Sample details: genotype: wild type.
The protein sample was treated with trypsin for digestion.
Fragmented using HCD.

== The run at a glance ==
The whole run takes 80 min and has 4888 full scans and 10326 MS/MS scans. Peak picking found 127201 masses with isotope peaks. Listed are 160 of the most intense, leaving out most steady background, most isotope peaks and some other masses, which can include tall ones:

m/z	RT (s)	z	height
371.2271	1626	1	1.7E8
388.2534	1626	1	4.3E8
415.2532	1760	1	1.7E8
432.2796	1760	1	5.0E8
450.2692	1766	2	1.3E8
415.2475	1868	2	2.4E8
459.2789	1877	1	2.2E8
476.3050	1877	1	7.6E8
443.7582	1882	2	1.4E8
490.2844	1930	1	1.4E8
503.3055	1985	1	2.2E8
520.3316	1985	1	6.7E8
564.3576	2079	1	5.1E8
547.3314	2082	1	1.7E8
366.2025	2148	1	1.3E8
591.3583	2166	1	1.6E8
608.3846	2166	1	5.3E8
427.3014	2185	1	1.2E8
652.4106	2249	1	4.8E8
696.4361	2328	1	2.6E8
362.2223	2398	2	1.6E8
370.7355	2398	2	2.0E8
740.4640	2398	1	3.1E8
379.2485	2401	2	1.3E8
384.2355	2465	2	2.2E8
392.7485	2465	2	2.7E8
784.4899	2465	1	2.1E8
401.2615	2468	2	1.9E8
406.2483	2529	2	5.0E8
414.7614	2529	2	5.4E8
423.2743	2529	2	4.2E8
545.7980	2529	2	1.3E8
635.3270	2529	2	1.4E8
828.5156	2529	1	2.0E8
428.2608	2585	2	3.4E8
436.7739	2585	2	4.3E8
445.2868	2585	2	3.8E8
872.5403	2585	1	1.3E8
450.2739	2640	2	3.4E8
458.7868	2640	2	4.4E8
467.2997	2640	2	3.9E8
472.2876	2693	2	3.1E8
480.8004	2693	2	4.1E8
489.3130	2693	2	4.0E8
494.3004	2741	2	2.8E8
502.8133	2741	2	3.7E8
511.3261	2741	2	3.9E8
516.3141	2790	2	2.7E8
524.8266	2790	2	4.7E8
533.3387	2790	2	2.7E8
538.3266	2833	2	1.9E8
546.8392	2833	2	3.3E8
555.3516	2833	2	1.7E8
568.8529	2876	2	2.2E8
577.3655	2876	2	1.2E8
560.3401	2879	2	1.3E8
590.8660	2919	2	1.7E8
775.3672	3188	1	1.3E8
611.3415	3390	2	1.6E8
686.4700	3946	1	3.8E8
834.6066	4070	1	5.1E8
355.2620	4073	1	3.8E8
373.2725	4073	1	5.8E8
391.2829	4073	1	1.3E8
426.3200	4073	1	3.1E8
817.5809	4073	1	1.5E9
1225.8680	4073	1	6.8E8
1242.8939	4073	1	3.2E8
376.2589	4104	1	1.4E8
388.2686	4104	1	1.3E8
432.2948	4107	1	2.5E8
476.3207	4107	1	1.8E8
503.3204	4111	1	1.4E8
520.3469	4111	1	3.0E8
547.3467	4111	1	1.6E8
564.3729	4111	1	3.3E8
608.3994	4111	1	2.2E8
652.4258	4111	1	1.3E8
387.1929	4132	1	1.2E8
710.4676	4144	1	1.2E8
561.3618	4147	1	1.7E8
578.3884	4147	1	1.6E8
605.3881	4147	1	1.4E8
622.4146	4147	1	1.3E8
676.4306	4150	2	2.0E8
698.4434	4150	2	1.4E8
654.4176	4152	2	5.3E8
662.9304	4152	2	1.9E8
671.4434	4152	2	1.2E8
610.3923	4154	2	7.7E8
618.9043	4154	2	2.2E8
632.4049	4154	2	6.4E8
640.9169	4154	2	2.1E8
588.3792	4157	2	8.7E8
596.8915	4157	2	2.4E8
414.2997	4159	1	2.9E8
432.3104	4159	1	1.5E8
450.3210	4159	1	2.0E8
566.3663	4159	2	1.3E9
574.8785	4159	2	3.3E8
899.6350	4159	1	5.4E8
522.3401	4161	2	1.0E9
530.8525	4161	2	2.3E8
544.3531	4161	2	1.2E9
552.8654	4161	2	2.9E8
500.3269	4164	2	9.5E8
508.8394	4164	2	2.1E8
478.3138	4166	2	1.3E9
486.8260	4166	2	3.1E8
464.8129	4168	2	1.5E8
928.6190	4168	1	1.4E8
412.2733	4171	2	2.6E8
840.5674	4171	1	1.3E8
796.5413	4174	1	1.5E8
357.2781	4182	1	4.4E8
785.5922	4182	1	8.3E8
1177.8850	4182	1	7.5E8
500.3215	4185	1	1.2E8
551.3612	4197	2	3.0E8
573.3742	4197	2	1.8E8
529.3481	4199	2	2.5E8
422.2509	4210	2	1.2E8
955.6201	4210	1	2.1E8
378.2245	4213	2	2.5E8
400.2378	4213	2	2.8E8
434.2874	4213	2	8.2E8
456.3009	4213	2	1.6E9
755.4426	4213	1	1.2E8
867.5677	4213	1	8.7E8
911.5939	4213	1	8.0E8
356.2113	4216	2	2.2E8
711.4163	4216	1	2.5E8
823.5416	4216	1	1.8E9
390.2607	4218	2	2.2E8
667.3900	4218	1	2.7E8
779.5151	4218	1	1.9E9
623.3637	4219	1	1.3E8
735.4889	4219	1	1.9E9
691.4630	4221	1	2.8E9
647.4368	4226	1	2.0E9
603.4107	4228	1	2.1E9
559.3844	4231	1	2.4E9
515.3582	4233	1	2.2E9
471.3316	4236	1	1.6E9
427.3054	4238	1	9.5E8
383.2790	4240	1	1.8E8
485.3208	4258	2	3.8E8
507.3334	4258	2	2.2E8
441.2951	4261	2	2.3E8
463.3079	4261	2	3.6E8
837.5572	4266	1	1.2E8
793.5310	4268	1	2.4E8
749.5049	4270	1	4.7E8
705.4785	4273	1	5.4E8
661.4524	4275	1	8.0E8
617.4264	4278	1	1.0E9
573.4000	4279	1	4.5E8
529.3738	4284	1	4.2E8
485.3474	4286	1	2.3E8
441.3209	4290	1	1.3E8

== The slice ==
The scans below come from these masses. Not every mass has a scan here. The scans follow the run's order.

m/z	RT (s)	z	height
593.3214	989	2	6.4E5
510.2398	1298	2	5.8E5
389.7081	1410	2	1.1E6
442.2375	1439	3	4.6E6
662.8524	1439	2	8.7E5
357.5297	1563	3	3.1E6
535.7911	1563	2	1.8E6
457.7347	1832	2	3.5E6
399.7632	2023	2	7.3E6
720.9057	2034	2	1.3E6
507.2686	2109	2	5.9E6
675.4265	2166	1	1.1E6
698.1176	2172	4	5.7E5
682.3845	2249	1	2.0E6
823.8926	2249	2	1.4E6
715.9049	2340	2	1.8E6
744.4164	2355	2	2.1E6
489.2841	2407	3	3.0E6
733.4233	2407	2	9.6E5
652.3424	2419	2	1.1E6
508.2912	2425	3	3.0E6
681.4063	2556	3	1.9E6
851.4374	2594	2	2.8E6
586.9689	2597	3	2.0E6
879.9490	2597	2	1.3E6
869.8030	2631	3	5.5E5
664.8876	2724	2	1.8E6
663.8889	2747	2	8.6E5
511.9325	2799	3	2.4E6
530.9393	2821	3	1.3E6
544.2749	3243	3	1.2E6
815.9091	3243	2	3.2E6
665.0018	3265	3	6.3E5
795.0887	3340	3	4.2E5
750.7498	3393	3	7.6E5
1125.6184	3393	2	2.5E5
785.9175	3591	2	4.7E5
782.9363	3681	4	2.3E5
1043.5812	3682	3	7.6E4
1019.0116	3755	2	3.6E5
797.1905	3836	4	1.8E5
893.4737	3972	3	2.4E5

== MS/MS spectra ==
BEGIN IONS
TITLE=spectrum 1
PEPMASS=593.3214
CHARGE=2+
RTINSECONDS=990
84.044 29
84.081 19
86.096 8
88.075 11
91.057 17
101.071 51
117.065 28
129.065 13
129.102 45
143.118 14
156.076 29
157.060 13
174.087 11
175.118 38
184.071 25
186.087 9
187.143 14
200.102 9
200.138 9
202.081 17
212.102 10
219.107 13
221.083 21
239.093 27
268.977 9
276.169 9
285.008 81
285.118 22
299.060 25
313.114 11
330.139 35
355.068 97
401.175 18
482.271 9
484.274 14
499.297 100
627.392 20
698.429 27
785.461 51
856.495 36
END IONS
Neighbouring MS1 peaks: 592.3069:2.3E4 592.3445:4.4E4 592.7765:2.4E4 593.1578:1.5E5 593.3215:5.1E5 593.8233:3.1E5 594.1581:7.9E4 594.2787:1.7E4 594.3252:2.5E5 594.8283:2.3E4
Fragment matches: {"175.118": "y1 +R", "499.297": "y4 +PNL", "627.392": "y5 +K", "698.429": "y6 +A", "785.461": "y7 +S", "856.495": "y8 +A", "202.081": "b2 +[Carbamidomethyl]-SG", "330.139": "b3 +Q", "401.175": "b4 +A", "482.271": "y4-NH3", "184.071": "b2-H2O", "313.114": "b3-NH3", "117.065": "a1", "174.087": "a2", "186.087": "int. GQ", "200.102": "int. QA", "200.138": "int. AK", "212.102": "int. PN", "84.044": "imm Q-NH3", "84.081": "imm K-NH3", "86.096": "imm L/I", "101.071": "imm Q"}
Best candidate: [Carbamidomethyl]-SGQASAKPNLR
Estimated confidence: leaning

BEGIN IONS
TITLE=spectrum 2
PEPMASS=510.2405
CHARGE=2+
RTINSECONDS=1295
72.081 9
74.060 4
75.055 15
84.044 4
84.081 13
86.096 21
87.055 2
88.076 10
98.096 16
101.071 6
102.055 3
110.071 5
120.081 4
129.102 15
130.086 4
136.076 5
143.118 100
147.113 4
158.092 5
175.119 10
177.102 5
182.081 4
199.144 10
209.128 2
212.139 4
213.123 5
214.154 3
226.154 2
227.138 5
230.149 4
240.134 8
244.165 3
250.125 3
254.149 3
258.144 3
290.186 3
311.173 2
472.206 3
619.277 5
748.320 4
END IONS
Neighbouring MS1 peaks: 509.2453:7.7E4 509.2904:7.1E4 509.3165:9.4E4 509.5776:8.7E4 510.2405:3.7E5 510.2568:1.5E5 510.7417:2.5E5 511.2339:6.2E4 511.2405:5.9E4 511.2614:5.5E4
Fragment matches: {"175.119": "y1 +R", "472.206": "y3 +C[Carbamidomethyl]H", "619.277": "y4 +F", "748.320": "y5 +E", "158.092": "y1-NH3", "254.149": "b2-H2O", "143.118": "a1", "244.165": "a2", "74.060": "imm T", "84.044": "imm E-H2O", "86.096": "imm L/I", "102.055": "imm E", "110.071": "imm H", "120.081": "imm F"}
Best candidate: [Carbamidomethyl]-ITEFC[Carbamidomethyl]HR
Estimated confidence: leaning

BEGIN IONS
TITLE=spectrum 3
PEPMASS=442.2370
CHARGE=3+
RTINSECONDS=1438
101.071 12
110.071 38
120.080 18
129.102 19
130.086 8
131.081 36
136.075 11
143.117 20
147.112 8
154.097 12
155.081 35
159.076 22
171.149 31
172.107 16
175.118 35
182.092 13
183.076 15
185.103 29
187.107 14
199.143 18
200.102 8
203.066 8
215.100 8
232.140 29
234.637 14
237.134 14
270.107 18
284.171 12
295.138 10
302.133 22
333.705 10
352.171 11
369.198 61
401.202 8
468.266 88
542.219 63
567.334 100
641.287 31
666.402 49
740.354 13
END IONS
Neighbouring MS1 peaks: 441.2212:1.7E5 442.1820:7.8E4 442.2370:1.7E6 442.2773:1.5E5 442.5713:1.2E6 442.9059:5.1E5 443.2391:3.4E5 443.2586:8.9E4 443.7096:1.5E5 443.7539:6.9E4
Fragment matches: {"175.118": "y1 +R", "232.140": "y2 +G", "369.198": "y3 +H", "185.103": "y3^2", "468.266": "y4 +V", "234.637": "y4^2", "567.334": "y5 +V", "284.171": "y5^2", "666.402": "y6 +V", "333.705": "y6^2", "200.102": "b2 +QA", "352.171": "y3-NH3", "182.092": "b2-H2O", "183.076": "b2-NH3", "270.107": "b3-NH3", "542.219": "b6-H2O", "641.287": "b7-H2O", "740.354": "b8-H2O", "101.071": "a1", "172.107": "a2", "131.081": "int. AS-CO", "159.076": "int. AS", "171.149": "int. VV-CO", "187.107": "int. DV-CO", "199.143": "int. VV", "203.066": "int. SD", "215.100": "int. DV", "237.134": "int. VH", "302.133": "int. SDV", "401.202": "int. SDVV", "110.071": "imm H"}
Best candidate: QASASDVVVVHGR
Estimated confidence: confident

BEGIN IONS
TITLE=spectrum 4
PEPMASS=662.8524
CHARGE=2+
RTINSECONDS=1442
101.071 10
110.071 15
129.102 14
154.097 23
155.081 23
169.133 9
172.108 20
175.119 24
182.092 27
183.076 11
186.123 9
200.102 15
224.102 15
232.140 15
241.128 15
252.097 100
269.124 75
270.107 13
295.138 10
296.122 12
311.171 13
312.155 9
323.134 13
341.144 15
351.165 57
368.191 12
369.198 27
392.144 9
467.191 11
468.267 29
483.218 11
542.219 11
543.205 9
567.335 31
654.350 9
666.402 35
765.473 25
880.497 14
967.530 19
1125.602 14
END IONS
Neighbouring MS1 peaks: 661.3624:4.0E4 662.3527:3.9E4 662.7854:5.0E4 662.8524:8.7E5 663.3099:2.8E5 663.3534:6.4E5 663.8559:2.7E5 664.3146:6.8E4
The same neutral mass as scan 3, at another charge and at about the same time. Recurring here: that scan's b2, y1, y2, y3, y4, y5 and y6.
Fragment matches: {"175.119": "y1 +R", "232.140": "y2 +G", "369.198": "y3 +H", "468.267": "y4 +V", "567.335": "y5 +V", "666.402": "y6 +V", "765.473": "y7 +V", "880.497": "y8 +D", "967.530": "y9 +S", "1125.602": "y11 +SA", "200.102": "b2 +QA", "182.092": "b2-H2O", "183.076": "b2-NH3", "269.124": "b3-H2O", "270.107": "b3-NH3", "341.144": "b4-NH3", "542.219": "b6-H2O", "543.205": "b6-NH3", "101.071": "a1", "172.108": "a2", "110.071": "imm H"}
Best candidate: QASASDVVVVHGR
Estimated confidence: confident

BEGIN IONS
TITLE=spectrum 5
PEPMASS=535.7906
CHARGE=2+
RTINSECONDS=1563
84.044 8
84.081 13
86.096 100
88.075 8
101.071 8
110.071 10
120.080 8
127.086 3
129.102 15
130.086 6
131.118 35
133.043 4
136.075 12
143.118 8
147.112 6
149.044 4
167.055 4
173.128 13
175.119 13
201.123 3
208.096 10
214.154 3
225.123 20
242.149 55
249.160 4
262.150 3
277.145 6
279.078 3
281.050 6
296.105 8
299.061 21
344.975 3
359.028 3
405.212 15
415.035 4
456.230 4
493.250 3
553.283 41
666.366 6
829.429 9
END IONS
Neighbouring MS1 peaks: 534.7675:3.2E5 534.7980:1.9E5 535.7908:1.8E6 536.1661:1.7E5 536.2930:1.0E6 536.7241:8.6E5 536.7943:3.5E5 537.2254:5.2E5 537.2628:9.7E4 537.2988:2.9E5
Fragment matches: {"175.119": "y1 +R", "456.230": "y4 +GSH", "553.283": "y5 +P", "277.145": "y5^2", "666.366": "y6 +L", "829.429": "y7 +Y", "242.149": "b2 +LQ", "405.212": "b3 +Y", "225.123": "b2-NH3", "214.154": "a2", "84.044": "imm Q-NH3", "86.096": "imm L/I", "101.071": "imm Q", "110.071": "imm H", "136.075": "imm Y"}
Best candidate: LQYLPGSHR
Estimated confidence: confident

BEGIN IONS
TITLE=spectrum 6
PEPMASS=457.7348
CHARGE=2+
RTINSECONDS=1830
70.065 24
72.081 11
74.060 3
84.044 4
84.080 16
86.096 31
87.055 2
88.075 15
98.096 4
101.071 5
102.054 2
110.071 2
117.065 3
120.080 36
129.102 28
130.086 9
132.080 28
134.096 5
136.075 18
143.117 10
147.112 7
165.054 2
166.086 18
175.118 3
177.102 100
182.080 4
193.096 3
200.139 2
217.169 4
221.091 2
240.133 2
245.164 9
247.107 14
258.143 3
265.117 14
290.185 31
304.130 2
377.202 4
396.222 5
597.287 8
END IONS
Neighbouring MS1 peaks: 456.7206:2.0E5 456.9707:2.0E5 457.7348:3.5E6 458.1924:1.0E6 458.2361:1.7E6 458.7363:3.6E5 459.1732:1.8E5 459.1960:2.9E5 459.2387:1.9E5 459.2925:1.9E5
Fragment matches: nothing assigned
Best candidate: no peptide assigned

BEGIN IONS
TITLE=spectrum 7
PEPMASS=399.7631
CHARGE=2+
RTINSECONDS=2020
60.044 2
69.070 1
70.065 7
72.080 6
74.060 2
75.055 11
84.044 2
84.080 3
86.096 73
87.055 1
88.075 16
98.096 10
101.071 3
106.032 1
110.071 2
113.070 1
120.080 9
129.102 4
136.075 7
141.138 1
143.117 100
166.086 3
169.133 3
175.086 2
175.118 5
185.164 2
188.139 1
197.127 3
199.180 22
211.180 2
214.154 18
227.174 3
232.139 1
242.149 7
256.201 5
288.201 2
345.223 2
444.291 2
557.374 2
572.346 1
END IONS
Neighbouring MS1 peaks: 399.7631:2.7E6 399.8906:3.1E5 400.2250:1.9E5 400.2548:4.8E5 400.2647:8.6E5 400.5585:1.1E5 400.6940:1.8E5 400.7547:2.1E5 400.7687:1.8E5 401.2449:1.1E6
Fragment matches: nothing assigned
Best candidate: unidentified

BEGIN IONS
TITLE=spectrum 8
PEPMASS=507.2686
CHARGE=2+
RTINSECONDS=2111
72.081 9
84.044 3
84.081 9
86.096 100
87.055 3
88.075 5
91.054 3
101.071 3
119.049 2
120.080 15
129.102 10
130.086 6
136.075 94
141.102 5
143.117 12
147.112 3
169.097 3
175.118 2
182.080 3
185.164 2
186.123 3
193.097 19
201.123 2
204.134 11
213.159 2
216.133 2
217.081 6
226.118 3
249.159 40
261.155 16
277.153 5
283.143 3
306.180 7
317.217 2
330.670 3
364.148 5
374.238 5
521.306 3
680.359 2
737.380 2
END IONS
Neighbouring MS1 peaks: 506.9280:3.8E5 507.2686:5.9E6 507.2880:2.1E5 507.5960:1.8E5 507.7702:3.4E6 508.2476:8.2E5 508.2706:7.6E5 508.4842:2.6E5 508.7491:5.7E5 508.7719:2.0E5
Fragment matches: nothing assigned
Best candidate: no peptide assigned

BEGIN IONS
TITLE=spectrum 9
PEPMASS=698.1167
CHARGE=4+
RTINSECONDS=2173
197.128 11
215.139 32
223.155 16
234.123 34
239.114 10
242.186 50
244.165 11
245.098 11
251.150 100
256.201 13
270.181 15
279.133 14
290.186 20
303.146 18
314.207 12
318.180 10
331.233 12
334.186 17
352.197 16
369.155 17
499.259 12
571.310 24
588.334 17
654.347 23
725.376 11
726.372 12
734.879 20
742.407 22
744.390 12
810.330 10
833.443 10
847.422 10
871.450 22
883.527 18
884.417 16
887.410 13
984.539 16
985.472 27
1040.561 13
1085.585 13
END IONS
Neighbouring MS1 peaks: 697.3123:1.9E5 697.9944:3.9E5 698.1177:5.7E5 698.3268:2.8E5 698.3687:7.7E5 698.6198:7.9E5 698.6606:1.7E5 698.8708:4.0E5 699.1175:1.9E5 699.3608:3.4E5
Fragment matches: {"331.233": "y3 +ALK", "588.334": "y5 +QE", "251.150": "b2 +IH", "352.197": "b3 +T", "242.186": "y2-H2O", "314.207": "y3-NH3", "571.310": "y5-NH3", "334.186": "b3-H2O", "734.879": "b13-H2O^2", "223.155": "a2"}
Best candidate: IHTIVISVQHNEDITLEAM[Carbamidomethyl]QEALK
Estimated confidence: doubtful
Lower-ranked matches: IHTIVISVQH[Carbamidomethyl]NEDITLEAMQEALK (doubtful)
These differ only in where the modification sits.

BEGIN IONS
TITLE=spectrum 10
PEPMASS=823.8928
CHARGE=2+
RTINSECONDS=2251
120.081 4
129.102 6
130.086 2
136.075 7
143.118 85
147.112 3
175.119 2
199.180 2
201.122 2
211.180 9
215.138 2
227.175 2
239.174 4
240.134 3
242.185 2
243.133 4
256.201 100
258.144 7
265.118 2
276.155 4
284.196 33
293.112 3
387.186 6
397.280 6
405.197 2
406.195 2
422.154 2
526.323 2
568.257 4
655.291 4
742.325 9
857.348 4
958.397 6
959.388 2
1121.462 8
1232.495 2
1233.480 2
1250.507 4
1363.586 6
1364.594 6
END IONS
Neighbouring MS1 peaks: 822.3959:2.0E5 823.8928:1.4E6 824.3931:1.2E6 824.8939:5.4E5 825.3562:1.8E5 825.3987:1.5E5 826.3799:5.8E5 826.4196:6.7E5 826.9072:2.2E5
Fragment matches: {"147.112": "y1 +K", "276.155": "y2 +E", "405.197": "y3 +E", "568.257": "y4 +Y", "655.291": "y5 +S", "742.325": "y6 +S", "857.348": "y7 +D", "958.397": "y8 +T", "1121.462": "y9 +Y", "1250.507": "y10 +E", "1363.586": "y11 +L", "284.196": "b2 +[Carbamidomethyl]-LL", "397.280": "b3 +L", "526.323": "b4 +E", "129.102": "y1-H2O", "130.086": "y1-NH3", "258.144": "y2-H2O", "387.186": "y3-H2O", "1232.495": "y10-H2O", "1233.480": "y10-NH3", "143.118": "a1", "256.201": "a2", "199.180": "int. LL-CO", "215.138": "int. LE-CO", "227.175": "int. LL", "243.133": "int. LE", "265.118": "int. YT", "293.112": "int. EY", "406.195": "int. LEY", "422.154": "int. YEE", "136.075": "imm Y", "1364.594": "y11 iso1"}
Best candidate: [Carbamidomethyl]-LLLEYTDSSYEEK
Estimated confidence: leaning

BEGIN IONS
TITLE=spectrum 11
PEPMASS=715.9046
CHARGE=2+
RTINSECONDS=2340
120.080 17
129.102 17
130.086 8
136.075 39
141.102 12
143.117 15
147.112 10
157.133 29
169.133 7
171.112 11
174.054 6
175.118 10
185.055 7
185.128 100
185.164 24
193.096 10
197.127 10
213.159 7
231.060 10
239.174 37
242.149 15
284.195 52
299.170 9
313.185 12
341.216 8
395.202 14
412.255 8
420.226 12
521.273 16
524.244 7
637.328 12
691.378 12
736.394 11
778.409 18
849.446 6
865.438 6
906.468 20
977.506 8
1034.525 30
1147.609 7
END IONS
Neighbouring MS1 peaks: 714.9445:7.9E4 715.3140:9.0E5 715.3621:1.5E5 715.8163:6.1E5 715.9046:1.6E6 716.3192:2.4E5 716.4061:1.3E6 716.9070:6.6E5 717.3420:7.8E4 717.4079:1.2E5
Fragment matches: {"147.112": "y1 +K", "420.226": "y3 +C[Carbamidomethyl]I", "521.273": "y4 +T", "691.378": "y6 +GL", "778.409": "y7 +S", "849.446": "y8 +A", "906.468": "y9 +G", "977.506": "y10 +A", "1034.525": "y11 +G", "1147.609": "y12 +I", "185.128": "b2 +IA", "284.195": "b3 +V", "129.102": "y1-H2O", "130.086": "y1-NH3", "157.133": "a2", "143.117": "int. AV-CO", "171.112": "int. AV", "185.164": "int. VI-CO", "213.159": "int. VI", "242.149": "int. IGA", "299.170": "int. IGAG", "341.216": "int. AVIG"}
Best candidate: IAVIGAGASGLTC[Carbamidomethyl]IK
Estimated confidence: confident

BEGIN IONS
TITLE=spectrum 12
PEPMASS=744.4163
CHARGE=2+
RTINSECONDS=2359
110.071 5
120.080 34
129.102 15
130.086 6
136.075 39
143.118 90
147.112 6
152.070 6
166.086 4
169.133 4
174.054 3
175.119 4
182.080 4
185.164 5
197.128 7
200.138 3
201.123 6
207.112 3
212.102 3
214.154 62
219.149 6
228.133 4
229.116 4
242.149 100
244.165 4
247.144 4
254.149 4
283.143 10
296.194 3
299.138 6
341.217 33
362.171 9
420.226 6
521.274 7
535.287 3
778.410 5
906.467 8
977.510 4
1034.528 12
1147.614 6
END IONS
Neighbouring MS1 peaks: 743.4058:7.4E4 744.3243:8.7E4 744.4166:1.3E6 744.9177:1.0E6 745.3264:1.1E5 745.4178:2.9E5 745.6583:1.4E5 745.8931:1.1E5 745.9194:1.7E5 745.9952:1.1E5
Compared with scan 11, this peptide measures about 57.02 Da heavier. Shared peaks include scan 11's y1, y3, y4, y7, y9, y10, y11 and y12. Moved by the same mass: scan 11's b2 to 242.149, b3 to 341.217.
Fragment matches: {"147.112": "y1 +K", "420.226": "y3 +C[Carbamidomethyl]I", "521.274": "y4 +T", "778.410": "y7 +SGL", "906.467": "y9 +GA", "977.510": "y10 +A", "1034.528": "y11 +G", "1147.614": "y12 +I", "242.149": "b2 +[Carbamidomethyl]-IA", "341.217": "b3 +V", "129.102": "y1-H2O", "130.086": "y1-NH3", "143.118": "a1", "214.154": "a2"}
Best candidate: [Carbamidomethyl]-IAVIGAGASGLTC[Carbamidomethyl]IK
Estimated confidence: leaning

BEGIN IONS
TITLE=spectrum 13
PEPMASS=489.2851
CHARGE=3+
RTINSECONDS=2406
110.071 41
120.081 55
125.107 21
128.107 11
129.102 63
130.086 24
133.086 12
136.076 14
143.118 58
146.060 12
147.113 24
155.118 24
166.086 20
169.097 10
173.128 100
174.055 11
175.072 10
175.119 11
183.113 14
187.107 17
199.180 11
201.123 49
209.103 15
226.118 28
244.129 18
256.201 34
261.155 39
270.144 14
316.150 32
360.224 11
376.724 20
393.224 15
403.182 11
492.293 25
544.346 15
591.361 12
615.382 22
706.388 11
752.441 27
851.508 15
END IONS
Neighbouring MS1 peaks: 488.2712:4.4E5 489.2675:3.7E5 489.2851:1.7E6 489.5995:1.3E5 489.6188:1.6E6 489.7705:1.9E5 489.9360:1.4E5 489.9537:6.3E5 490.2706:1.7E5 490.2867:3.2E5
Fragment matches: {"147.113": "y1 +K", "261.155": "y2 +N", "360.224": "y3 +V", "544.346": "y5 +AL", "615.382": "y6 +A", "752.441": "y7 +H", "376.724": "y7^2", "851.508": "y8 +V", "201.123": "b2 +LS", "129.102": "y1-H2O", "130.086": "y1-NH3", "244.129": "y2-NH3", "183.113": "b2-H2O", "270.144": "b3-H2O", "173.128": "a2", "175.072": "int. SS", "209.103": "int. HA", "316.150": "int. SLD", "393.224": "int. HAAL", "403.182": "int. SSLD", "110.071": "imm H"}
Best candidate: LSSLDVVHAALVNK
Estimated confidence: confident

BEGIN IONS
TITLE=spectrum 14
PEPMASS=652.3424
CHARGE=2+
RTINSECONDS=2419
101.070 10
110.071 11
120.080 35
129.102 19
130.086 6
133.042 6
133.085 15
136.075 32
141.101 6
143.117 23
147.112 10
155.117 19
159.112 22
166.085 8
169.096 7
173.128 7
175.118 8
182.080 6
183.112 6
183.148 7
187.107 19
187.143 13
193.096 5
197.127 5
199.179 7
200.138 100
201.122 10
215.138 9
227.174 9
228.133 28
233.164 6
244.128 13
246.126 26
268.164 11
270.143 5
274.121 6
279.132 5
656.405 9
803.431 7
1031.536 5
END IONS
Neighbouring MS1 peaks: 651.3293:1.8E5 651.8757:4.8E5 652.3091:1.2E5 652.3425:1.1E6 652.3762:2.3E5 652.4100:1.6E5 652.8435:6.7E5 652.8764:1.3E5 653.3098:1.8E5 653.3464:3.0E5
Fragment matches: {"147.112": "y1 +K", "228.133": "b2 +[Carbamidomethyl]-GI", "129.102": "y1-H2O", "130.086": "y1-NH3", "200.138": "a2", "120.080": "imm F"}
Best candidate: [Carbamidomethyl]-GIIFNNGPTWK
Estimated confidence: doubtful

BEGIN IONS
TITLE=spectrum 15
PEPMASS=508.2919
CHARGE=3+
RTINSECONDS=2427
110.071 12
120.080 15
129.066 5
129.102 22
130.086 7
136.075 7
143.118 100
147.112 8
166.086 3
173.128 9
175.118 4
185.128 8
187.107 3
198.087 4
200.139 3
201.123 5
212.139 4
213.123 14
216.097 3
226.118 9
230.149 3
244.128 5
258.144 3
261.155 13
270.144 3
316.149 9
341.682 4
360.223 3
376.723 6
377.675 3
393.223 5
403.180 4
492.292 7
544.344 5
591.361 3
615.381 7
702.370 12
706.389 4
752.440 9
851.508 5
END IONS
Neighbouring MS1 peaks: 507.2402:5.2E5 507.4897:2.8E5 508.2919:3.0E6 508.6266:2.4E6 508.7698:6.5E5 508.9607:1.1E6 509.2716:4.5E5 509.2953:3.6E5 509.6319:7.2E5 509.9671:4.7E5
Fragment matches: {"147.112": "y1 +K", "261.155": "y2 +N", "360.223": "y3 +V", "544.344": "y5 +AL", "615.381": "y6 +A", "752.440": "y7 +H", "376.723": "y7^2", "851.508": "y8 +V", "258.144": "b2 +[Carbamidomethyl]-LS", "129.102": "y1-H2O", "130.086": "y1-NH3", "244.128": "y2-NH3", "143.118": "a1", "230.149": "a2", "173.128": "int. SL-CO", "185.128": "int. AL", "201.123": "int. SL", "316.149": "int. SLD", "393.223": "int. HAAL", "403.180": "int. SSLD", "110.071": "imm H"}
Best candidate: [Carbamidomethyl]-LSSLDVVHAALVNK
Estimated confidence: tentative
Lower-ranked matches: LSSLD[Carbamidomethyl]VVHAALVNK (doubtful)
These differ only in where the modification sits.

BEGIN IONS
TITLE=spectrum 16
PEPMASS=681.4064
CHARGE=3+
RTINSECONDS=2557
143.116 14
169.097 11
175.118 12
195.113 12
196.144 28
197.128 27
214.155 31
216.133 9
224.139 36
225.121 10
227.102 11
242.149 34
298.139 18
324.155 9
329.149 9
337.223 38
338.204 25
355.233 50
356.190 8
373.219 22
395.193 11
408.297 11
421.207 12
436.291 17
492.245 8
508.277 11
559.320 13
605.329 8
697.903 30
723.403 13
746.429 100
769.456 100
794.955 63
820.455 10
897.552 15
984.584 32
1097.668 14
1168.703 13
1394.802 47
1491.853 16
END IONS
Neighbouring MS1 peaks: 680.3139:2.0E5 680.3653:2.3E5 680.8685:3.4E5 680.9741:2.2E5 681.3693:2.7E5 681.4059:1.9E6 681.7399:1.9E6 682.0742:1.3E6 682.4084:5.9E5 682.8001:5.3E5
Fragment matches: {"175.118": "y1 +R", "373.219": "y3 +PT", "559.320": "y5 +SV", "769.456": "y7 +PL", "897.552": "y8 +K", "984.584": "y9 +S", "1097.668": "y10 +L", "1168.703": "y11 +A", "1394.802": "y13 +PE", "697.903": "y13^2", "1491.853": "y14 +P", "746.429": "y14^2", "794.955": "y15^2 +P", "242.149": "b2 +QL", "355.233": "b3 +L", "356.190": "y3-NH3", "224.139": "b2-H2O", "225.121": "b2-NH3", "337.223": "b3-H2O", "338.204": "b3-NH3", "436.291": "b4-H2O", "214.155": "a2", "195.113": "int. PP", "197.128": "int. VP", "216.133": "int. SK", "227.102": "int. PE", "298.139": "int. PEA", "324.155": "int. PPE", "395.193": "int. PPEA", "421.207": "int. PPPE", "492.245": "int. PPPEA", "508.277": "int. PPEAL", "605.329": "int. PPPEAL"}
Best candidate: QLLVPPPEALSKPLSVPTR
Estimated confidence: confident

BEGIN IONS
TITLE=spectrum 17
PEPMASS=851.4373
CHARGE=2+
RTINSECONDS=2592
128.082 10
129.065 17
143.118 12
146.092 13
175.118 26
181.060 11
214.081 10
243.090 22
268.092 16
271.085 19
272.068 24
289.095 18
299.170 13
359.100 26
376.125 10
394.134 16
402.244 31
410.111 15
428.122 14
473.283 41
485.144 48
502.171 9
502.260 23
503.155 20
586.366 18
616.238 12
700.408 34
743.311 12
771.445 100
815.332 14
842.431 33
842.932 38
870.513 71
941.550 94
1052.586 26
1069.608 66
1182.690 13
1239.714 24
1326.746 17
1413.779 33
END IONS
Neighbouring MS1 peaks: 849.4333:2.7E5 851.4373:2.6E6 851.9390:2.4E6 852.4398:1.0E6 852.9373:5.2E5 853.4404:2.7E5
Fragment matches: {"175.118": "y1 +R", "402.244": "y4 +GGI", "473.283": "y5 +A", "586.366": "y6 +I", "700.408": "y7 +N", "771.445": "y8 +A", "870.513": "y9 +V", "941.550": "y10 +A", "1069.608": "y11 +Q", "1182.690": "y12 +L", "1239.714": "y13 +G", "1326.746": "y14 +S", "1413.779": "y15 +S", "289.095": "b2 +QC[Carbamidomethyl]", "376.125": "b3 +S", "1052.586": "y11-NH3", "271.085": "b2-H2O", "272.068": "b2-NH3", "359.100": "b3-NH3", "502.171": "b5-H2O", "503.155": "b5-NH3", "616.238": "b6-NH3", "743.311": "b7-H2O", "815.332": "b8-NH3", "842.431": "prec-H2O^2", "129.065": "int. AG", "299.170": "int. GLQ", "842.932": "prec-H2O^2 iso1"}
Best candidate: QC[Carbamidomethyl]SSGLQAVANIAGGIR
Estimated confidence: confident

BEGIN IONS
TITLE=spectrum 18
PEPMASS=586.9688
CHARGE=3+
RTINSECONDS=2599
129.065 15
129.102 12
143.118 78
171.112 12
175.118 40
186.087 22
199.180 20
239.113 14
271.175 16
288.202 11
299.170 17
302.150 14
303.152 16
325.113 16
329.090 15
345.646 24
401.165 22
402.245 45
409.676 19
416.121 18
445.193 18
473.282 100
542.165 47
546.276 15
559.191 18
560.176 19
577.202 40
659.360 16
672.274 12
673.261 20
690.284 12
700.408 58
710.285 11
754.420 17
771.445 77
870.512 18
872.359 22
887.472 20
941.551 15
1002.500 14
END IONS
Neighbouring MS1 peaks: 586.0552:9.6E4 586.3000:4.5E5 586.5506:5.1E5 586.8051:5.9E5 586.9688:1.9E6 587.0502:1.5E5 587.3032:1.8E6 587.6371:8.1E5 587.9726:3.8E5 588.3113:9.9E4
Compared with scan 17, this peptide measures about 57.02 Da heavier. Shared peaks include scan 17's y1, y4, y5, y7, y8, y9 and y10.
Fragment matches: {"175.118": "y1 +R", "288.202": "y2 +I", "402.245": "y4 +GG", "473.282": "y5 +A", "700.408": "y7 +NI", "771.445": "y8 +A", "870.512": "y9 +V", "941.551": "y10 +A", "186.087": "b1 +[Carbamidomethyl]-Q", "577.202": "b5", "690.284": "b6 +L", "271.175": "y2-NH3", "754.420": "y8-NH3", "329.090": "b2-NH3", "416.121": "b3-NH3", "559.191": "b5-H2O", "560.176": "b5-NH3", "672.274": "b6-H2O", "673.261": "b6-NH3", "872.359": "b8-NH3", "129.065": "int. AG", "143.118": "int. GL-CO", "171.112": "int. GL", "299.170": "int. GLQ"}
Best candidate: [Carbamidomethyl]-QC[Carbamidomethyl]SSGLQAVANIAGGIR
Estimated confidence: leaning

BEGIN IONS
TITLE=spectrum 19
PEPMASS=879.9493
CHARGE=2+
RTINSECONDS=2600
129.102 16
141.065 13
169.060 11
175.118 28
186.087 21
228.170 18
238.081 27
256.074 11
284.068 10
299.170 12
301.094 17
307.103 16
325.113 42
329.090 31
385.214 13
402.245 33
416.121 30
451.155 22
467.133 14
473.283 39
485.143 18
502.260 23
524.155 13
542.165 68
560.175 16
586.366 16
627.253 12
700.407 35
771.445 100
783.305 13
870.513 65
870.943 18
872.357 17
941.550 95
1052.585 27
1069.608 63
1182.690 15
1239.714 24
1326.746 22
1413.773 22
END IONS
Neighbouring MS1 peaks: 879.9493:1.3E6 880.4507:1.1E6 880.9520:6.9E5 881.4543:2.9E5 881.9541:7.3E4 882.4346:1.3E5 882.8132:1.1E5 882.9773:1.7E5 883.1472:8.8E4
Fragment matches: {"175.118": "y1 +R", "402.245": "y4 +GGI", "473.283": "y5 +A", "586.366": "y6 +I", "700.407": "y7 +N", "771.445": "y8 +A", "870.513": "y9 +V", "941.550": "y10 +A", "1069.608": "y11 +Q", "1182.690": "y12 +L", "1239.714": "y13 +G", "1326.746": "y14 +S", "1413.773": "y15 +S", "186.087": "b1 +[Carbamidomethyl]-Q", "385.214": "y4-NH3", "1052.585": "y11-NH3", "329.090": "b2-NH3", "416.121": "b3-NH3", "560.175": "b5-NH3", "872.357": "b8-NH3", "870.943": "prec-H2O^2", "299.170": "int. GLQ"}
Best candidate: [Carbamidomethyl]-QC[Carbamidomethyl]SSGLQAVANIAGGIR
Estimated confidence: doubtful

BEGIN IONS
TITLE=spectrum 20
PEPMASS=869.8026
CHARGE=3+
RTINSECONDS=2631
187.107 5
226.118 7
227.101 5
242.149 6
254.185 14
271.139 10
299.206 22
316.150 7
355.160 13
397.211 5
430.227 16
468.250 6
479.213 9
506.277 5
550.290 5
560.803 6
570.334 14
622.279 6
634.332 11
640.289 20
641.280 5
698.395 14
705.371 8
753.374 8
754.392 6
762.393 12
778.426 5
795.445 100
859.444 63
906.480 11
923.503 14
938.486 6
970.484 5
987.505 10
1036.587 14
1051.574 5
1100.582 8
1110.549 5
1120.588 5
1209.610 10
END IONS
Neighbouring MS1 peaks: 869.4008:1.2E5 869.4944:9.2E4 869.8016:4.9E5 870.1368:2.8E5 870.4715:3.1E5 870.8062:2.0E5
Fragment matches: {"506.277": "y4", "634.332": "y6 +GA", "705.371": "y7 +A", "762.393": "y8 +G", "859.444": "y9 +P", "430.227": "y9^2", "987.505": "y10 +Q", "1100.582": "y11 +L", "299.206": "b2 +[Carbamidomethyl]-LK", "938.486": "b8", "1051.574": "b9 +I", "923.503": "b17^2", "570.334": "y6-CH4SO", "698.395": "y8-CH4SO", "795.445": "y9-CH4SO", "970.484": "y10-NH3", "1036.587": "y11-CH4SO", "1120.588": "b10-H2O", "560.803": "b10-H2O^2", "226.118": "int. PGA", "242.149": "int. GAI", "271.139": "int. VGN", "316.150": "int. DIS", "355.160": "int. PEQ", "640.289": "int. PEQLGD"}
Best candidate: [Carbamidomethyl]-LKPEQLGDISVGNVLQPGAGAIM[Oxidation]AR
Estimated confidence: doubtful

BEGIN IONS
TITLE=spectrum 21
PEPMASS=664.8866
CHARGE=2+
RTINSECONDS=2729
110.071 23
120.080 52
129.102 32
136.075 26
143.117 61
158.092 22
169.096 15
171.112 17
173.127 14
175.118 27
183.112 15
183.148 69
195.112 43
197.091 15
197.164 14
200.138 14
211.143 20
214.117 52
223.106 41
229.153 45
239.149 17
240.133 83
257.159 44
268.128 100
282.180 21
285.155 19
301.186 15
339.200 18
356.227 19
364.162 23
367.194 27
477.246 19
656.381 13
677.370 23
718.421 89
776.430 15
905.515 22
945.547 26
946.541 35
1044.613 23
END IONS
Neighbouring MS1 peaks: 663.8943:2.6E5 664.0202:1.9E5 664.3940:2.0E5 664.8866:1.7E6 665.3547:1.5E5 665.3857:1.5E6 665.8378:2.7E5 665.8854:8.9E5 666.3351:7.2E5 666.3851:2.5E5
Fragment matches: nothing assigned
Best candidate: unknown

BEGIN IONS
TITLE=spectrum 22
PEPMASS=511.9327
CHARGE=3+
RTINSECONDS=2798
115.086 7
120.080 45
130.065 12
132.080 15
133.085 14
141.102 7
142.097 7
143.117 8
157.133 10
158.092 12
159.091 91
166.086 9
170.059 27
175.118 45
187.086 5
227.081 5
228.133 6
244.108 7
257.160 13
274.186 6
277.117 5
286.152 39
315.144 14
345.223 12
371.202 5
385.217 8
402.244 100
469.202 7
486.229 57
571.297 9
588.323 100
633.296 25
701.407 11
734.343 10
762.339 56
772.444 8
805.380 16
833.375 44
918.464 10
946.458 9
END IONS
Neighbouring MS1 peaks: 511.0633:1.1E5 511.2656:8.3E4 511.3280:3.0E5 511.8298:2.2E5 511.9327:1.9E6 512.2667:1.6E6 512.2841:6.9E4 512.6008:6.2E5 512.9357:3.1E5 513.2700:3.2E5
Fragment matches: {"175.118": "y1 +R", "274.186": "y2 +V", "345.223": "y3 +A", "402.244": "y4 +G", "588.323": "y5 +W", "701.407": "y6 +I", "772.444": "y7 +A", "371.202": "b3 +RDV", "486.229": "b4 +D", "633.296": "b5 +F", "762.339": "b6 +E", "833.375": "b7 +A", "946.458": "b8 +I", "158.092": "y1-NH3", "257.160": "y2-NH3", "385.217": "y4-NH3", "571.297": "y5-NH3", "286.152": "y5-NH3^2", "469.202": "b4-NH3", "734.343": "a6", "805.380": "a7", "918.464": "a8", "228.133": "int. GAV", "244.108": "int. WG", "277.117": "int. FE", "315.144": "int. WGA", "120.080": "imm F", "159.091": "imm W"}
Best candidate: RDVDFEAIWGAVR
Estimated confidence: confident

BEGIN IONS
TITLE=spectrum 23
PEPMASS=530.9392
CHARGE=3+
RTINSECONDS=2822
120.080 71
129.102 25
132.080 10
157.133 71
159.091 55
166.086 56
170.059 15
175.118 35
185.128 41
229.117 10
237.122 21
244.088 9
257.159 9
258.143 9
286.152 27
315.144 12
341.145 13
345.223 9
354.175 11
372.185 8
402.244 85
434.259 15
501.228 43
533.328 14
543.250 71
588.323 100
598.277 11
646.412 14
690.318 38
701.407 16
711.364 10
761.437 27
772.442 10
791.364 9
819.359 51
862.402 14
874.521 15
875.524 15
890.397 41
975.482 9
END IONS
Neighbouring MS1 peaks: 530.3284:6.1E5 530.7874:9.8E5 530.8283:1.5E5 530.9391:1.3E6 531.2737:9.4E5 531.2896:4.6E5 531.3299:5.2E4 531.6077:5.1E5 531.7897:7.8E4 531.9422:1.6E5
Compared with scan 22, this peptide measures about 57.02 Da heavier. The peaks in common include scan 22's y1, y3, y4, y5, y6 and y7. Moved by the same mass: that scan's b4 to 543.250, b5 to 690.318, b6 to 819.359, b7 to 890.397.
Fragment matches: {"175.118": "y1 +R", "345.223": "y3 +AV", "402.244": "y4 +G", "588.323": "y5 +W", "701.407": "y6 +I", "772.442": "y7 +A", "543.250": "b4", "690.318": "b5 +F", "819.359": "b6 +E", "890.397": "b7 +A", "257.159": "y2-NH3", "286.152": "y5-NH3^2", "791.364": "a6", "862.402": "a7", "157.133": "int. AI-CO", "185.128": "int. AI", "315.144": "int. WGA", "120.080": "imm F", "159.091": "imm W"}
Best candidate: [Carbamidomethyl]-RDVDFEAIWGAVR
Estimated confidence: leaning
Lower-ranked matches: RDVD[Carbamidomethyl]FEAIWGAVR (doubtful)
These differ only in where the modification sits.

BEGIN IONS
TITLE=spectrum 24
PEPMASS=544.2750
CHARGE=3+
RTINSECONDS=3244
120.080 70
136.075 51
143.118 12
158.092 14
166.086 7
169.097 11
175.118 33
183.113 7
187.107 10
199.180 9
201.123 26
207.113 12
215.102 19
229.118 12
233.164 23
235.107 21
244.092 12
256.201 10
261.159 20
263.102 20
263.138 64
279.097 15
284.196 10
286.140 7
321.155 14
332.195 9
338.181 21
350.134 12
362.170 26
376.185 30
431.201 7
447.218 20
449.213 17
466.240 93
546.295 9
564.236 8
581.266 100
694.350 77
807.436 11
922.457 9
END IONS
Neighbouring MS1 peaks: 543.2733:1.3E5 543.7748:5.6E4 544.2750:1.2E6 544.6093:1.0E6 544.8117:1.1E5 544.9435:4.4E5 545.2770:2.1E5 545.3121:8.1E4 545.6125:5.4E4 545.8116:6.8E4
Fragment matches: {"175.118": "y1 +R", "338.181": "y2 +Y", "466.240": "y3 +Q", "581.266": "y4 +D", "694.350": "y5 +L", "807.436": "y6 +I", "922.457": "y7 +D", "215.102": "b2 +VD", "362.170": "b3 +F", "546.295": "b5 +LA", "158.092": "y1-NH3", "321.155": "y2-NH3", "449.213": "y3-NH3", "564.236": "y4-NH3", "187.107": "a2", "201.123": "int. DI-CO", "207.113": "int. AY-CO", "229.118": "int. DI", "233.164": "int. FL-CO", "235.107": "int. AY", "244.092": "int. DQ", "261.159": "int. FL", "263.102": "int. DF", "279.097": "int. YD", "332.195": "int. FLA", "350.134": "int. AYD", "376.185": "int. DFL", "120.080": "imm F", "136.075": "imm Y"}
Best candidate: VDFLAYDILDQYR
Estimated confidence: confident

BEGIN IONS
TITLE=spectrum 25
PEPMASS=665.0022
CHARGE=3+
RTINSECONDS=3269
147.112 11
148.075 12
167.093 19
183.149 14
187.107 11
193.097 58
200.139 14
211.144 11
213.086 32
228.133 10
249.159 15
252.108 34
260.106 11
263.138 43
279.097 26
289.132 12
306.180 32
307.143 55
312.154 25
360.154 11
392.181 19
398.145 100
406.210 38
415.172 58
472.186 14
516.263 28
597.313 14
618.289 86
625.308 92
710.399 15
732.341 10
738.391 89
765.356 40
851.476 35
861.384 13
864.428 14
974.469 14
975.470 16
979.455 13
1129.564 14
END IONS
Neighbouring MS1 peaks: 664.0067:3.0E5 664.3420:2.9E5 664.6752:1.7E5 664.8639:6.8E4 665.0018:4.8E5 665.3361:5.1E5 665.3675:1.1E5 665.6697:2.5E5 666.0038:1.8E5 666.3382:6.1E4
Fragment matches: {"147.112": "y1 +K", "307.143": "y2 +C[Carbamidomethyl]", "406.210": "y3 +V", "618.289": "y5 +PD", "765.356": "y6 +F", "864.428": "y7 +V", "979.455": "y8 +D", "252.108": "b2 +[Carbamidomethyl]-HG", "415.172": "b3 +Y", "625.308": "b5 +PL", "738.391": "b6 +I", "851.476": "b7 +L", "1129.564": "b9 +YD", "289.132": "y2-H2O", "167.093": "a1", "597.313": "a5", "710.399": "a6", "183.149": "int. PL-CO", "211.144": "int. PL", "213.086": "int. PD", "260.106": "int. VC[Carbamidomethyl]", "279.097": "int. YD", "312.154": "int. PDV", "360.154": "int. FPD", "392.181": "int. LYD", "472.186": "int. PDVC[Carbamidomethyl]"}
Best candidate: [Carbamidomethyl]-HGYPLILYDVFPDVC[Carbamidomethyl]K
Estimated confidence: tentative
Lower-ranked matches: H[Carbamidomethyl]GYPLILYDVFPDVC[Carbamidomethyl]K (doubtful)
These differ only in where the modification sits.

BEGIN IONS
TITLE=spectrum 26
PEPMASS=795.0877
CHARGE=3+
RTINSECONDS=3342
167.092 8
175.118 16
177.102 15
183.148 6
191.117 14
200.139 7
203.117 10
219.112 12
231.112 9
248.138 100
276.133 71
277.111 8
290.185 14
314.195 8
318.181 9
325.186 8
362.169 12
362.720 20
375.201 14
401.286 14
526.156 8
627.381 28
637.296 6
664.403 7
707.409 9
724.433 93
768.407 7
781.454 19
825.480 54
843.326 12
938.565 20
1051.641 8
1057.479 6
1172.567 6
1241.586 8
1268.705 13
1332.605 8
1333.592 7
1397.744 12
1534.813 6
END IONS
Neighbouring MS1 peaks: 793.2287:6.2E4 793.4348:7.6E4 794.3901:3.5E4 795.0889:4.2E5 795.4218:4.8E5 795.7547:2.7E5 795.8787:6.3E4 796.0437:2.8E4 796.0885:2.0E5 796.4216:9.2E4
Fragment matches: {"175.118": "y1 +R", "401.286": "y3 +LL", "627.381": "y5 +PE", "314.195": "y5^2", "724.433": "y6 +P", "362.720": "y6^2", "825.480": "y7 +T", "938.565": "y8 +I", "1051.641": "y9 +L", "1268.705": "y11 +GC[Carbamidomethyl]", "1397.744": "y12 +E", "1534.813": "y13 +H", "276.133": "b2 +[Carbamidomethyl]-AF", "375.201": "b3 +V", "637.296": "b5 +FD", "1172.567": "b10", "1332.605": "b11 +C[Carbamidomethyl]", "707.409": "y6-NH3", "248.138": "a2", "362.169": "int. VFD"}
Best candidate: [Carbamidomethyl]-AFVFDVLHEGC[Carbamidomethyl]LITPPELLR
Estimated confidence: leaning

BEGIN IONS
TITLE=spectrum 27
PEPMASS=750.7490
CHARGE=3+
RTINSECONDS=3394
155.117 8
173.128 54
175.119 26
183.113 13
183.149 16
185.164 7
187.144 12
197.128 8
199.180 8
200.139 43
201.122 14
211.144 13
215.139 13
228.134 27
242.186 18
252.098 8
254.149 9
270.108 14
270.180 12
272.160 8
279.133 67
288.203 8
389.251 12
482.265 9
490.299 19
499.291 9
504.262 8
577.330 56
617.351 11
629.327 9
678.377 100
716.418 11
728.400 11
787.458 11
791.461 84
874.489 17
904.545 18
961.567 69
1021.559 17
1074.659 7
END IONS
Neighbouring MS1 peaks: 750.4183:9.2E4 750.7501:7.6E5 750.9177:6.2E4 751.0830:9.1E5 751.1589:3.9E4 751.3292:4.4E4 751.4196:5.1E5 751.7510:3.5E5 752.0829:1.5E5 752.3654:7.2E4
Fragment matches: {"175.119": "y1 +R", "288.203": "y2 +L", "389.251": "y3 +T", "490.299": "y4 +T", "577.330": "y5 +S", "678.377": "y6 +T", "791.461": "y7 +I", "904.545": "y8 +I", "961.567": "y9 +G", "1074.659": "y10 +L", "228.134": "b2 +NL", "499.291": "b5 +TGL", "482.265": "b5-NH3", "629.327": "b6-NH3", "728.400": "b7-NH3", "200.139": "a2", "187.144": "int. LT-CO", "197.128": "int. LT-H2O", "215.139": "int. LT", "254.149": "int. LTG-H2O", "272.160": "int. LTG"}
Best candidate: NLTGLFVGSEGTLGIITSTTLR
Estimated confidence: confident

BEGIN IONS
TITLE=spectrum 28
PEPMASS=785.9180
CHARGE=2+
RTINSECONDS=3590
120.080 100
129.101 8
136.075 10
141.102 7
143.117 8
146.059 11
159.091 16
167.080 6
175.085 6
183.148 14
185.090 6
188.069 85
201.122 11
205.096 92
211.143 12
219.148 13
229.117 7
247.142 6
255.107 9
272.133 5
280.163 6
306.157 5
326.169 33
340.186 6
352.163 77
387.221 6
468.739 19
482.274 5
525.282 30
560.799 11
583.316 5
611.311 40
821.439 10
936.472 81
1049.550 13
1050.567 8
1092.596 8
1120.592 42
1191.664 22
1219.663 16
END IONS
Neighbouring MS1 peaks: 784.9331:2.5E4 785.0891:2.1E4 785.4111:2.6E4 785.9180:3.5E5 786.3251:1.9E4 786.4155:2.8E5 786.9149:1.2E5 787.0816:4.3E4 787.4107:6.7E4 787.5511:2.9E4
Fragment matches: {"205.096": "y1 +W", "352.163": "y2 +F", "272.133": "b2 +DR", "482.274": "b4 +PI", "611.311": "b5 +E", "821.439": "b7 +PL", "936.472": "b8 +D", "468.739": "b8^2", "1049.550": "b9 +L", "525.282": "b9^2", "1120.592": "b10 +A", "560.799": "b10^2", "1219.663": "b11 +V", "255.107": "b2-NH3", "583.316": "a5", "1092.596": "a10", "1191.664": "a11", "183.148": "int. PI-CO", "201.122": "int. LD-CO", "211.143": "int. PI", "219.148": "int. VF-CO", "229.117": "int. LD", "247.142": "int. VF", "326.169": "int. PLD", "340.186": "int. PIE", "120.080": "imm F", "159.091": "imm W"}
Best candidate: DRPIEPLDLAVFW
Estimated confidence: confident

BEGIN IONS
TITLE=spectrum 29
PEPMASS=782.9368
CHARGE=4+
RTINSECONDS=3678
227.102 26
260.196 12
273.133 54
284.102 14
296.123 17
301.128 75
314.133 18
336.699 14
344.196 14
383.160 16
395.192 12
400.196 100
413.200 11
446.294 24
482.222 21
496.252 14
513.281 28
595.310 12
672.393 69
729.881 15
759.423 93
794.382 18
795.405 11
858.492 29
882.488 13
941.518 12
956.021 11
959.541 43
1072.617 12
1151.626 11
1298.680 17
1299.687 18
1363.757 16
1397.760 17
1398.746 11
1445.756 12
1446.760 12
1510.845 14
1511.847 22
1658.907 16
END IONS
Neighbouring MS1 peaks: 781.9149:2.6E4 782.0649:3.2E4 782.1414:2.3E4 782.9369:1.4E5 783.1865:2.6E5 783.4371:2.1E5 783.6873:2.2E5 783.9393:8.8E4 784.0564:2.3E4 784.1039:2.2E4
Fragment matches: {"260.196": "y2 +LK", "446.294": "y4 +SV", "672.393": "y6 +PE", "336.699": "y6^2", "759.423": "y7 +S", "858.492": "y8 +V", "959.541": "y9 +T", "1072.617": "y10 +L", "301.128": "b2 +NW", "400.196": "b3 +V", "513.281": "b4 +L", "284.102": "b2-NH3", "496.252": "b4-NH3", "273.133": "a2", "227.102": "int. PE", "296.123": "int. SPE-H2O", "314.133": "int. SPE", "413.200": "int. VSPE"}
Best candidate: NWVLVEKARVYYIAGFFLTVSPESVLK
Estimated confidence: fairly confident

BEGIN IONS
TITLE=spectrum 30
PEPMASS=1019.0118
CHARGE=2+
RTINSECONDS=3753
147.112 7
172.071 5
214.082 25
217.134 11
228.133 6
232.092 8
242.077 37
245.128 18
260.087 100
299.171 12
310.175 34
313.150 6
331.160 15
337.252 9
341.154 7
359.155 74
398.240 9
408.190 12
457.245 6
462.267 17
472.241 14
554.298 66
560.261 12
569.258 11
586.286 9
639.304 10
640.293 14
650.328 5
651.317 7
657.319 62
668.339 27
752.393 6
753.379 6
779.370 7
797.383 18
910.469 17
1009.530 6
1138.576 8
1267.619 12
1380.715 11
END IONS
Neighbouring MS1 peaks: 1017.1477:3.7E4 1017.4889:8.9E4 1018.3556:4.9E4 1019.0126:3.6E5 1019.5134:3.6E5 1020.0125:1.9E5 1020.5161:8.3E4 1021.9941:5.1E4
Fragment matches: {"147.112": "y1 +K", "310.175": "y2 +Y", "457.245": "y3 +F", "554.298": "y4 +P", "668.339": "y5 +N", "797.383": "y6 +E", "910.469": "y7 +I", "1009.530": "y8 +V", "1138.576": "y9 +E", "1267.619": "y10 +E", "1380.715": "y11 +L", "260.087": "b2 +[Carbamidomethyl]-SD", "359.155": "b3 +V", "472.241": "b4 +L", "586.286": "b5 +N", "657.319": "b6 +A", "651.317": "y5-NH3", "779.370": "y6-H2O", "242.077": "b2-H2O", "569.258": "b5-NH3", "639.304": "b6-H2O", "640.293": "b6-NH3", "752.393": "b7-H2O", "753.379": "b7-NH3", "232.092": "a2", "331.160": "a3", "217.134": "int. PF-CO", "228.133": "int. LN", "245.128": "int. PF", "299.171": "int. LNA", "398.240": "int. VLNA", "408.190": "int. PFY"}
Best candidate: [Carbamidomethyl]-SDVLNALEEVIENPFYK
Estimated confidence: leaning

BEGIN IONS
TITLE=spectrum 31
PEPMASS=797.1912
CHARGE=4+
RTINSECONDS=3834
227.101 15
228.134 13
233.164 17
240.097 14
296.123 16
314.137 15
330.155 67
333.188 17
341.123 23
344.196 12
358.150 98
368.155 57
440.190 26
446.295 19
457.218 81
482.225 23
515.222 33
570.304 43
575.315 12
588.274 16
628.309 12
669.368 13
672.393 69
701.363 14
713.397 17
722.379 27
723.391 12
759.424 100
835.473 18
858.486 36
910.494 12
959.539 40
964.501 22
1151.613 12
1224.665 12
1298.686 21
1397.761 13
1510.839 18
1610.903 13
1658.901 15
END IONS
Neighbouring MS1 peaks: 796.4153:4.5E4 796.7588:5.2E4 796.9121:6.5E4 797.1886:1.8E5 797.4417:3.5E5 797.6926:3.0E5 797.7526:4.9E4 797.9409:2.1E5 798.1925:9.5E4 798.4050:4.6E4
Fragment matches: {"446.295": "y4", "672.393": "y6 +PE", "759.424": "y7 +S", "858.486": "y8 +V", "959.539": "y9 +T", "358.150": "b2 +[Carbamidomethyl]-NW", "457.218": "b3 +V", "570.304": "b4 +L", "669.368": "b5 +V", "910.494": "b15^2", "341.123": "b2-NH3", "440.190": "b3-NH3", "1397.761": "b11-H2O", "330.155": "a2", "227.101": "int. PE"}
Best candidate: [Carbamidomethyl]-NWVLVEKARVYYIAGFFLTVSPESVLK
Estimated confidence: tentative

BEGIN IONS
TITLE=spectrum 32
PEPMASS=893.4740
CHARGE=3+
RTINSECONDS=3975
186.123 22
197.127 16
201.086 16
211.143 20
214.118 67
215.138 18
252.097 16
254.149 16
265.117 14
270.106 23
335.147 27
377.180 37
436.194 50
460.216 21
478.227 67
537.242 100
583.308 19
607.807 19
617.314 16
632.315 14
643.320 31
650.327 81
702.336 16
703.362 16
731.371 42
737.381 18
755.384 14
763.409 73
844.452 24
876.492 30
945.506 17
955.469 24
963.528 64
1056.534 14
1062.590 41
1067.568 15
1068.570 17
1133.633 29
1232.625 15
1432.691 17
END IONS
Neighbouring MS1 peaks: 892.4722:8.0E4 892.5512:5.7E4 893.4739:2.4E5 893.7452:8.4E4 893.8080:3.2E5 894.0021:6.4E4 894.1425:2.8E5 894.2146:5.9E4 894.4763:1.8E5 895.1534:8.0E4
Fragment matches: {"335.147": "y2 +C[Carbamidomethyl]R", "436.194": "y3 +T", "537.242": "y4 +T", "650.327": "y5 +L", "763.409": "y6 +L", "876.492": "y7 +L", "963.528": "y8 +S", "1062.590": "y9 +V", "1133.633": "y10 +A", "214.118": "b2 +[Carbamidomethyl]-VG", "377.180": "b3 +Y", "478.227": "b4 +T", "731.371": "b7 +PGV", "844.452": "b8 +L", "945.506": "b9 +T", "1232.625": "b12 +DAT", "1432.691": "b14 +AE", "632.315": "y5-H2O", "460.216": "b4-H2O", "186.123": "a2", "197.127": "int. LT-H2O", "201.086": "int. AE", "215.138": "int. LT", "254.149": "int. PGV", "265.117": "int. YT", "583.308": "int. PGVLTD"}
Best candidate: [Carbamidomethyl]-VGYTPGVLTDATAELAVSLLLTTC[Carbamidomethyl]R
Estimated confidence: leaning

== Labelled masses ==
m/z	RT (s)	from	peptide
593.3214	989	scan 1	[Carbamidomethyl]-SGQASAKPNLR (uncertain)
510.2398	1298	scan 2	[Carbamidomethyl]-ITEFC[Carbamidomethyl]HR (uncertain)
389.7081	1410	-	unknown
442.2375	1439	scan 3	QASASDVVVVHGR
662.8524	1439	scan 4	QASASDVVVVHGR
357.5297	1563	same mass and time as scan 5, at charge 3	LQYLPGSHR
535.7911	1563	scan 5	LQYLPGSHR
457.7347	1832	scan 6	unknown
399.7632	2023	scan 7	unknown
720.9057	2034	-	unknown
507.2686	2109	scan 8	unknown
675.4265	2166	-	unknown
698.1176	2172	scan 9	IHTIVISVQHNEDITLEAM[Carbamidomethyl]QEALK (only a guess)
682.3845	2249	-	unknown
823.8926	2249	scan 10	[Carbamidomethyl]-LLLEYTDSSYEEK (uncertain)
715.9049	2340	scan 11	IAVIGAGASGLTC[Carbamidomethyl]IK
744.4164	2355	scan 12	[Carbamidomethyl]-IAVIGAGASGLTC[Carbamidomethyl]IK (uncertain)
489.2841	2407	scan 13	LSSLDVVHAALVNK
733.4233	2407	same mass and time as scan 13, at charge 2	LSSLDVVHAALVNK
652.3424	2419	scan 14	[Carbamidomethyl]-GIIFNNGPTWK (only a guess)
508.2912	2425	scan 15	[Carbamidomethyl]-LSSLDVVHAALVNK (only a guess)
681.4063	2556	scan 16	QLLVPPPEALSKPLSVPTR
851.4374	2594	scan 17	QC[Carbamidomethyl]SSGLQAVANIAGGIR
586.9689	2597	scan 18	[Carbamidomethyl]-QC[Carbamidomethyl]SSGLQAVANIAGGIR (uncertain)
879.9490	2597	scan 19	[Carbamidomethyl]-QC[Carbamidomethyl]SSGLQAVANIAGGIR (only a guess)
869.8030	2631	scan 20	[Carbamidomethyl]-LKPEQLGDISVGNVLQPGAGAIM[Oxidation]AR (only a guess)
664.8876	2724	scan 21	unknown
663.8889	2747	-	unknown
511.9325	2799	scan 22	RDVDFEAIWGAVR
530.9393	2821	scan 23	[Carbamidomethyl]-RDVDFEAIWGAVR (uncertain)
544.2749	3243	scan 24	VDFLAYDILDQYR
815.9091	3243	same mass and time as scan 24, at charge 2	VDFLAYDILDQYR
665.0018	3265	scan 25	[Carbamidomethyl]-HGYPLILYDVFPDVC[Carbamidomethyl]K (uncertain)
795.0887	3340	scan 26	[Carbamidomethyl]-AFVFDVLHEGC[Carbamidomethyl]LITPPELLR (uncertain)
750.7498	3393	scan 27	NLTGLFVGSEGTLGIITSTTLR
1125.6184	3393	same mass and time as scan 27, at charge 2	NLTGLFVGSEGTLGIITSTTLR
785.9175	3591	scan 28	DRPIEPLDLAVFW
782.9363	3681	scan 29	NWVLVEKARVYYIAGFFLTVSPESVLK
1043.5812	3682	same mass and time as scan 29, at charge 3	NWVLVEKARVYYIAGFFLTVSPESVLK
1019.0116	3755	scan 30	[Carbamidomethyl]-SDVLNALEEVIENPFYK (uncertain)
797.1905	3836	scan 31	[Carbamidomethyl]-NWVLVEKARVYYIAGFFLTVSPESVLK (only a guess)
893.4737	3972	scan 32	[Carbamidomethyl]-VGYTPGVLTDATAELAVSLLLTTC[Carbamidomethyl]R (uncertain)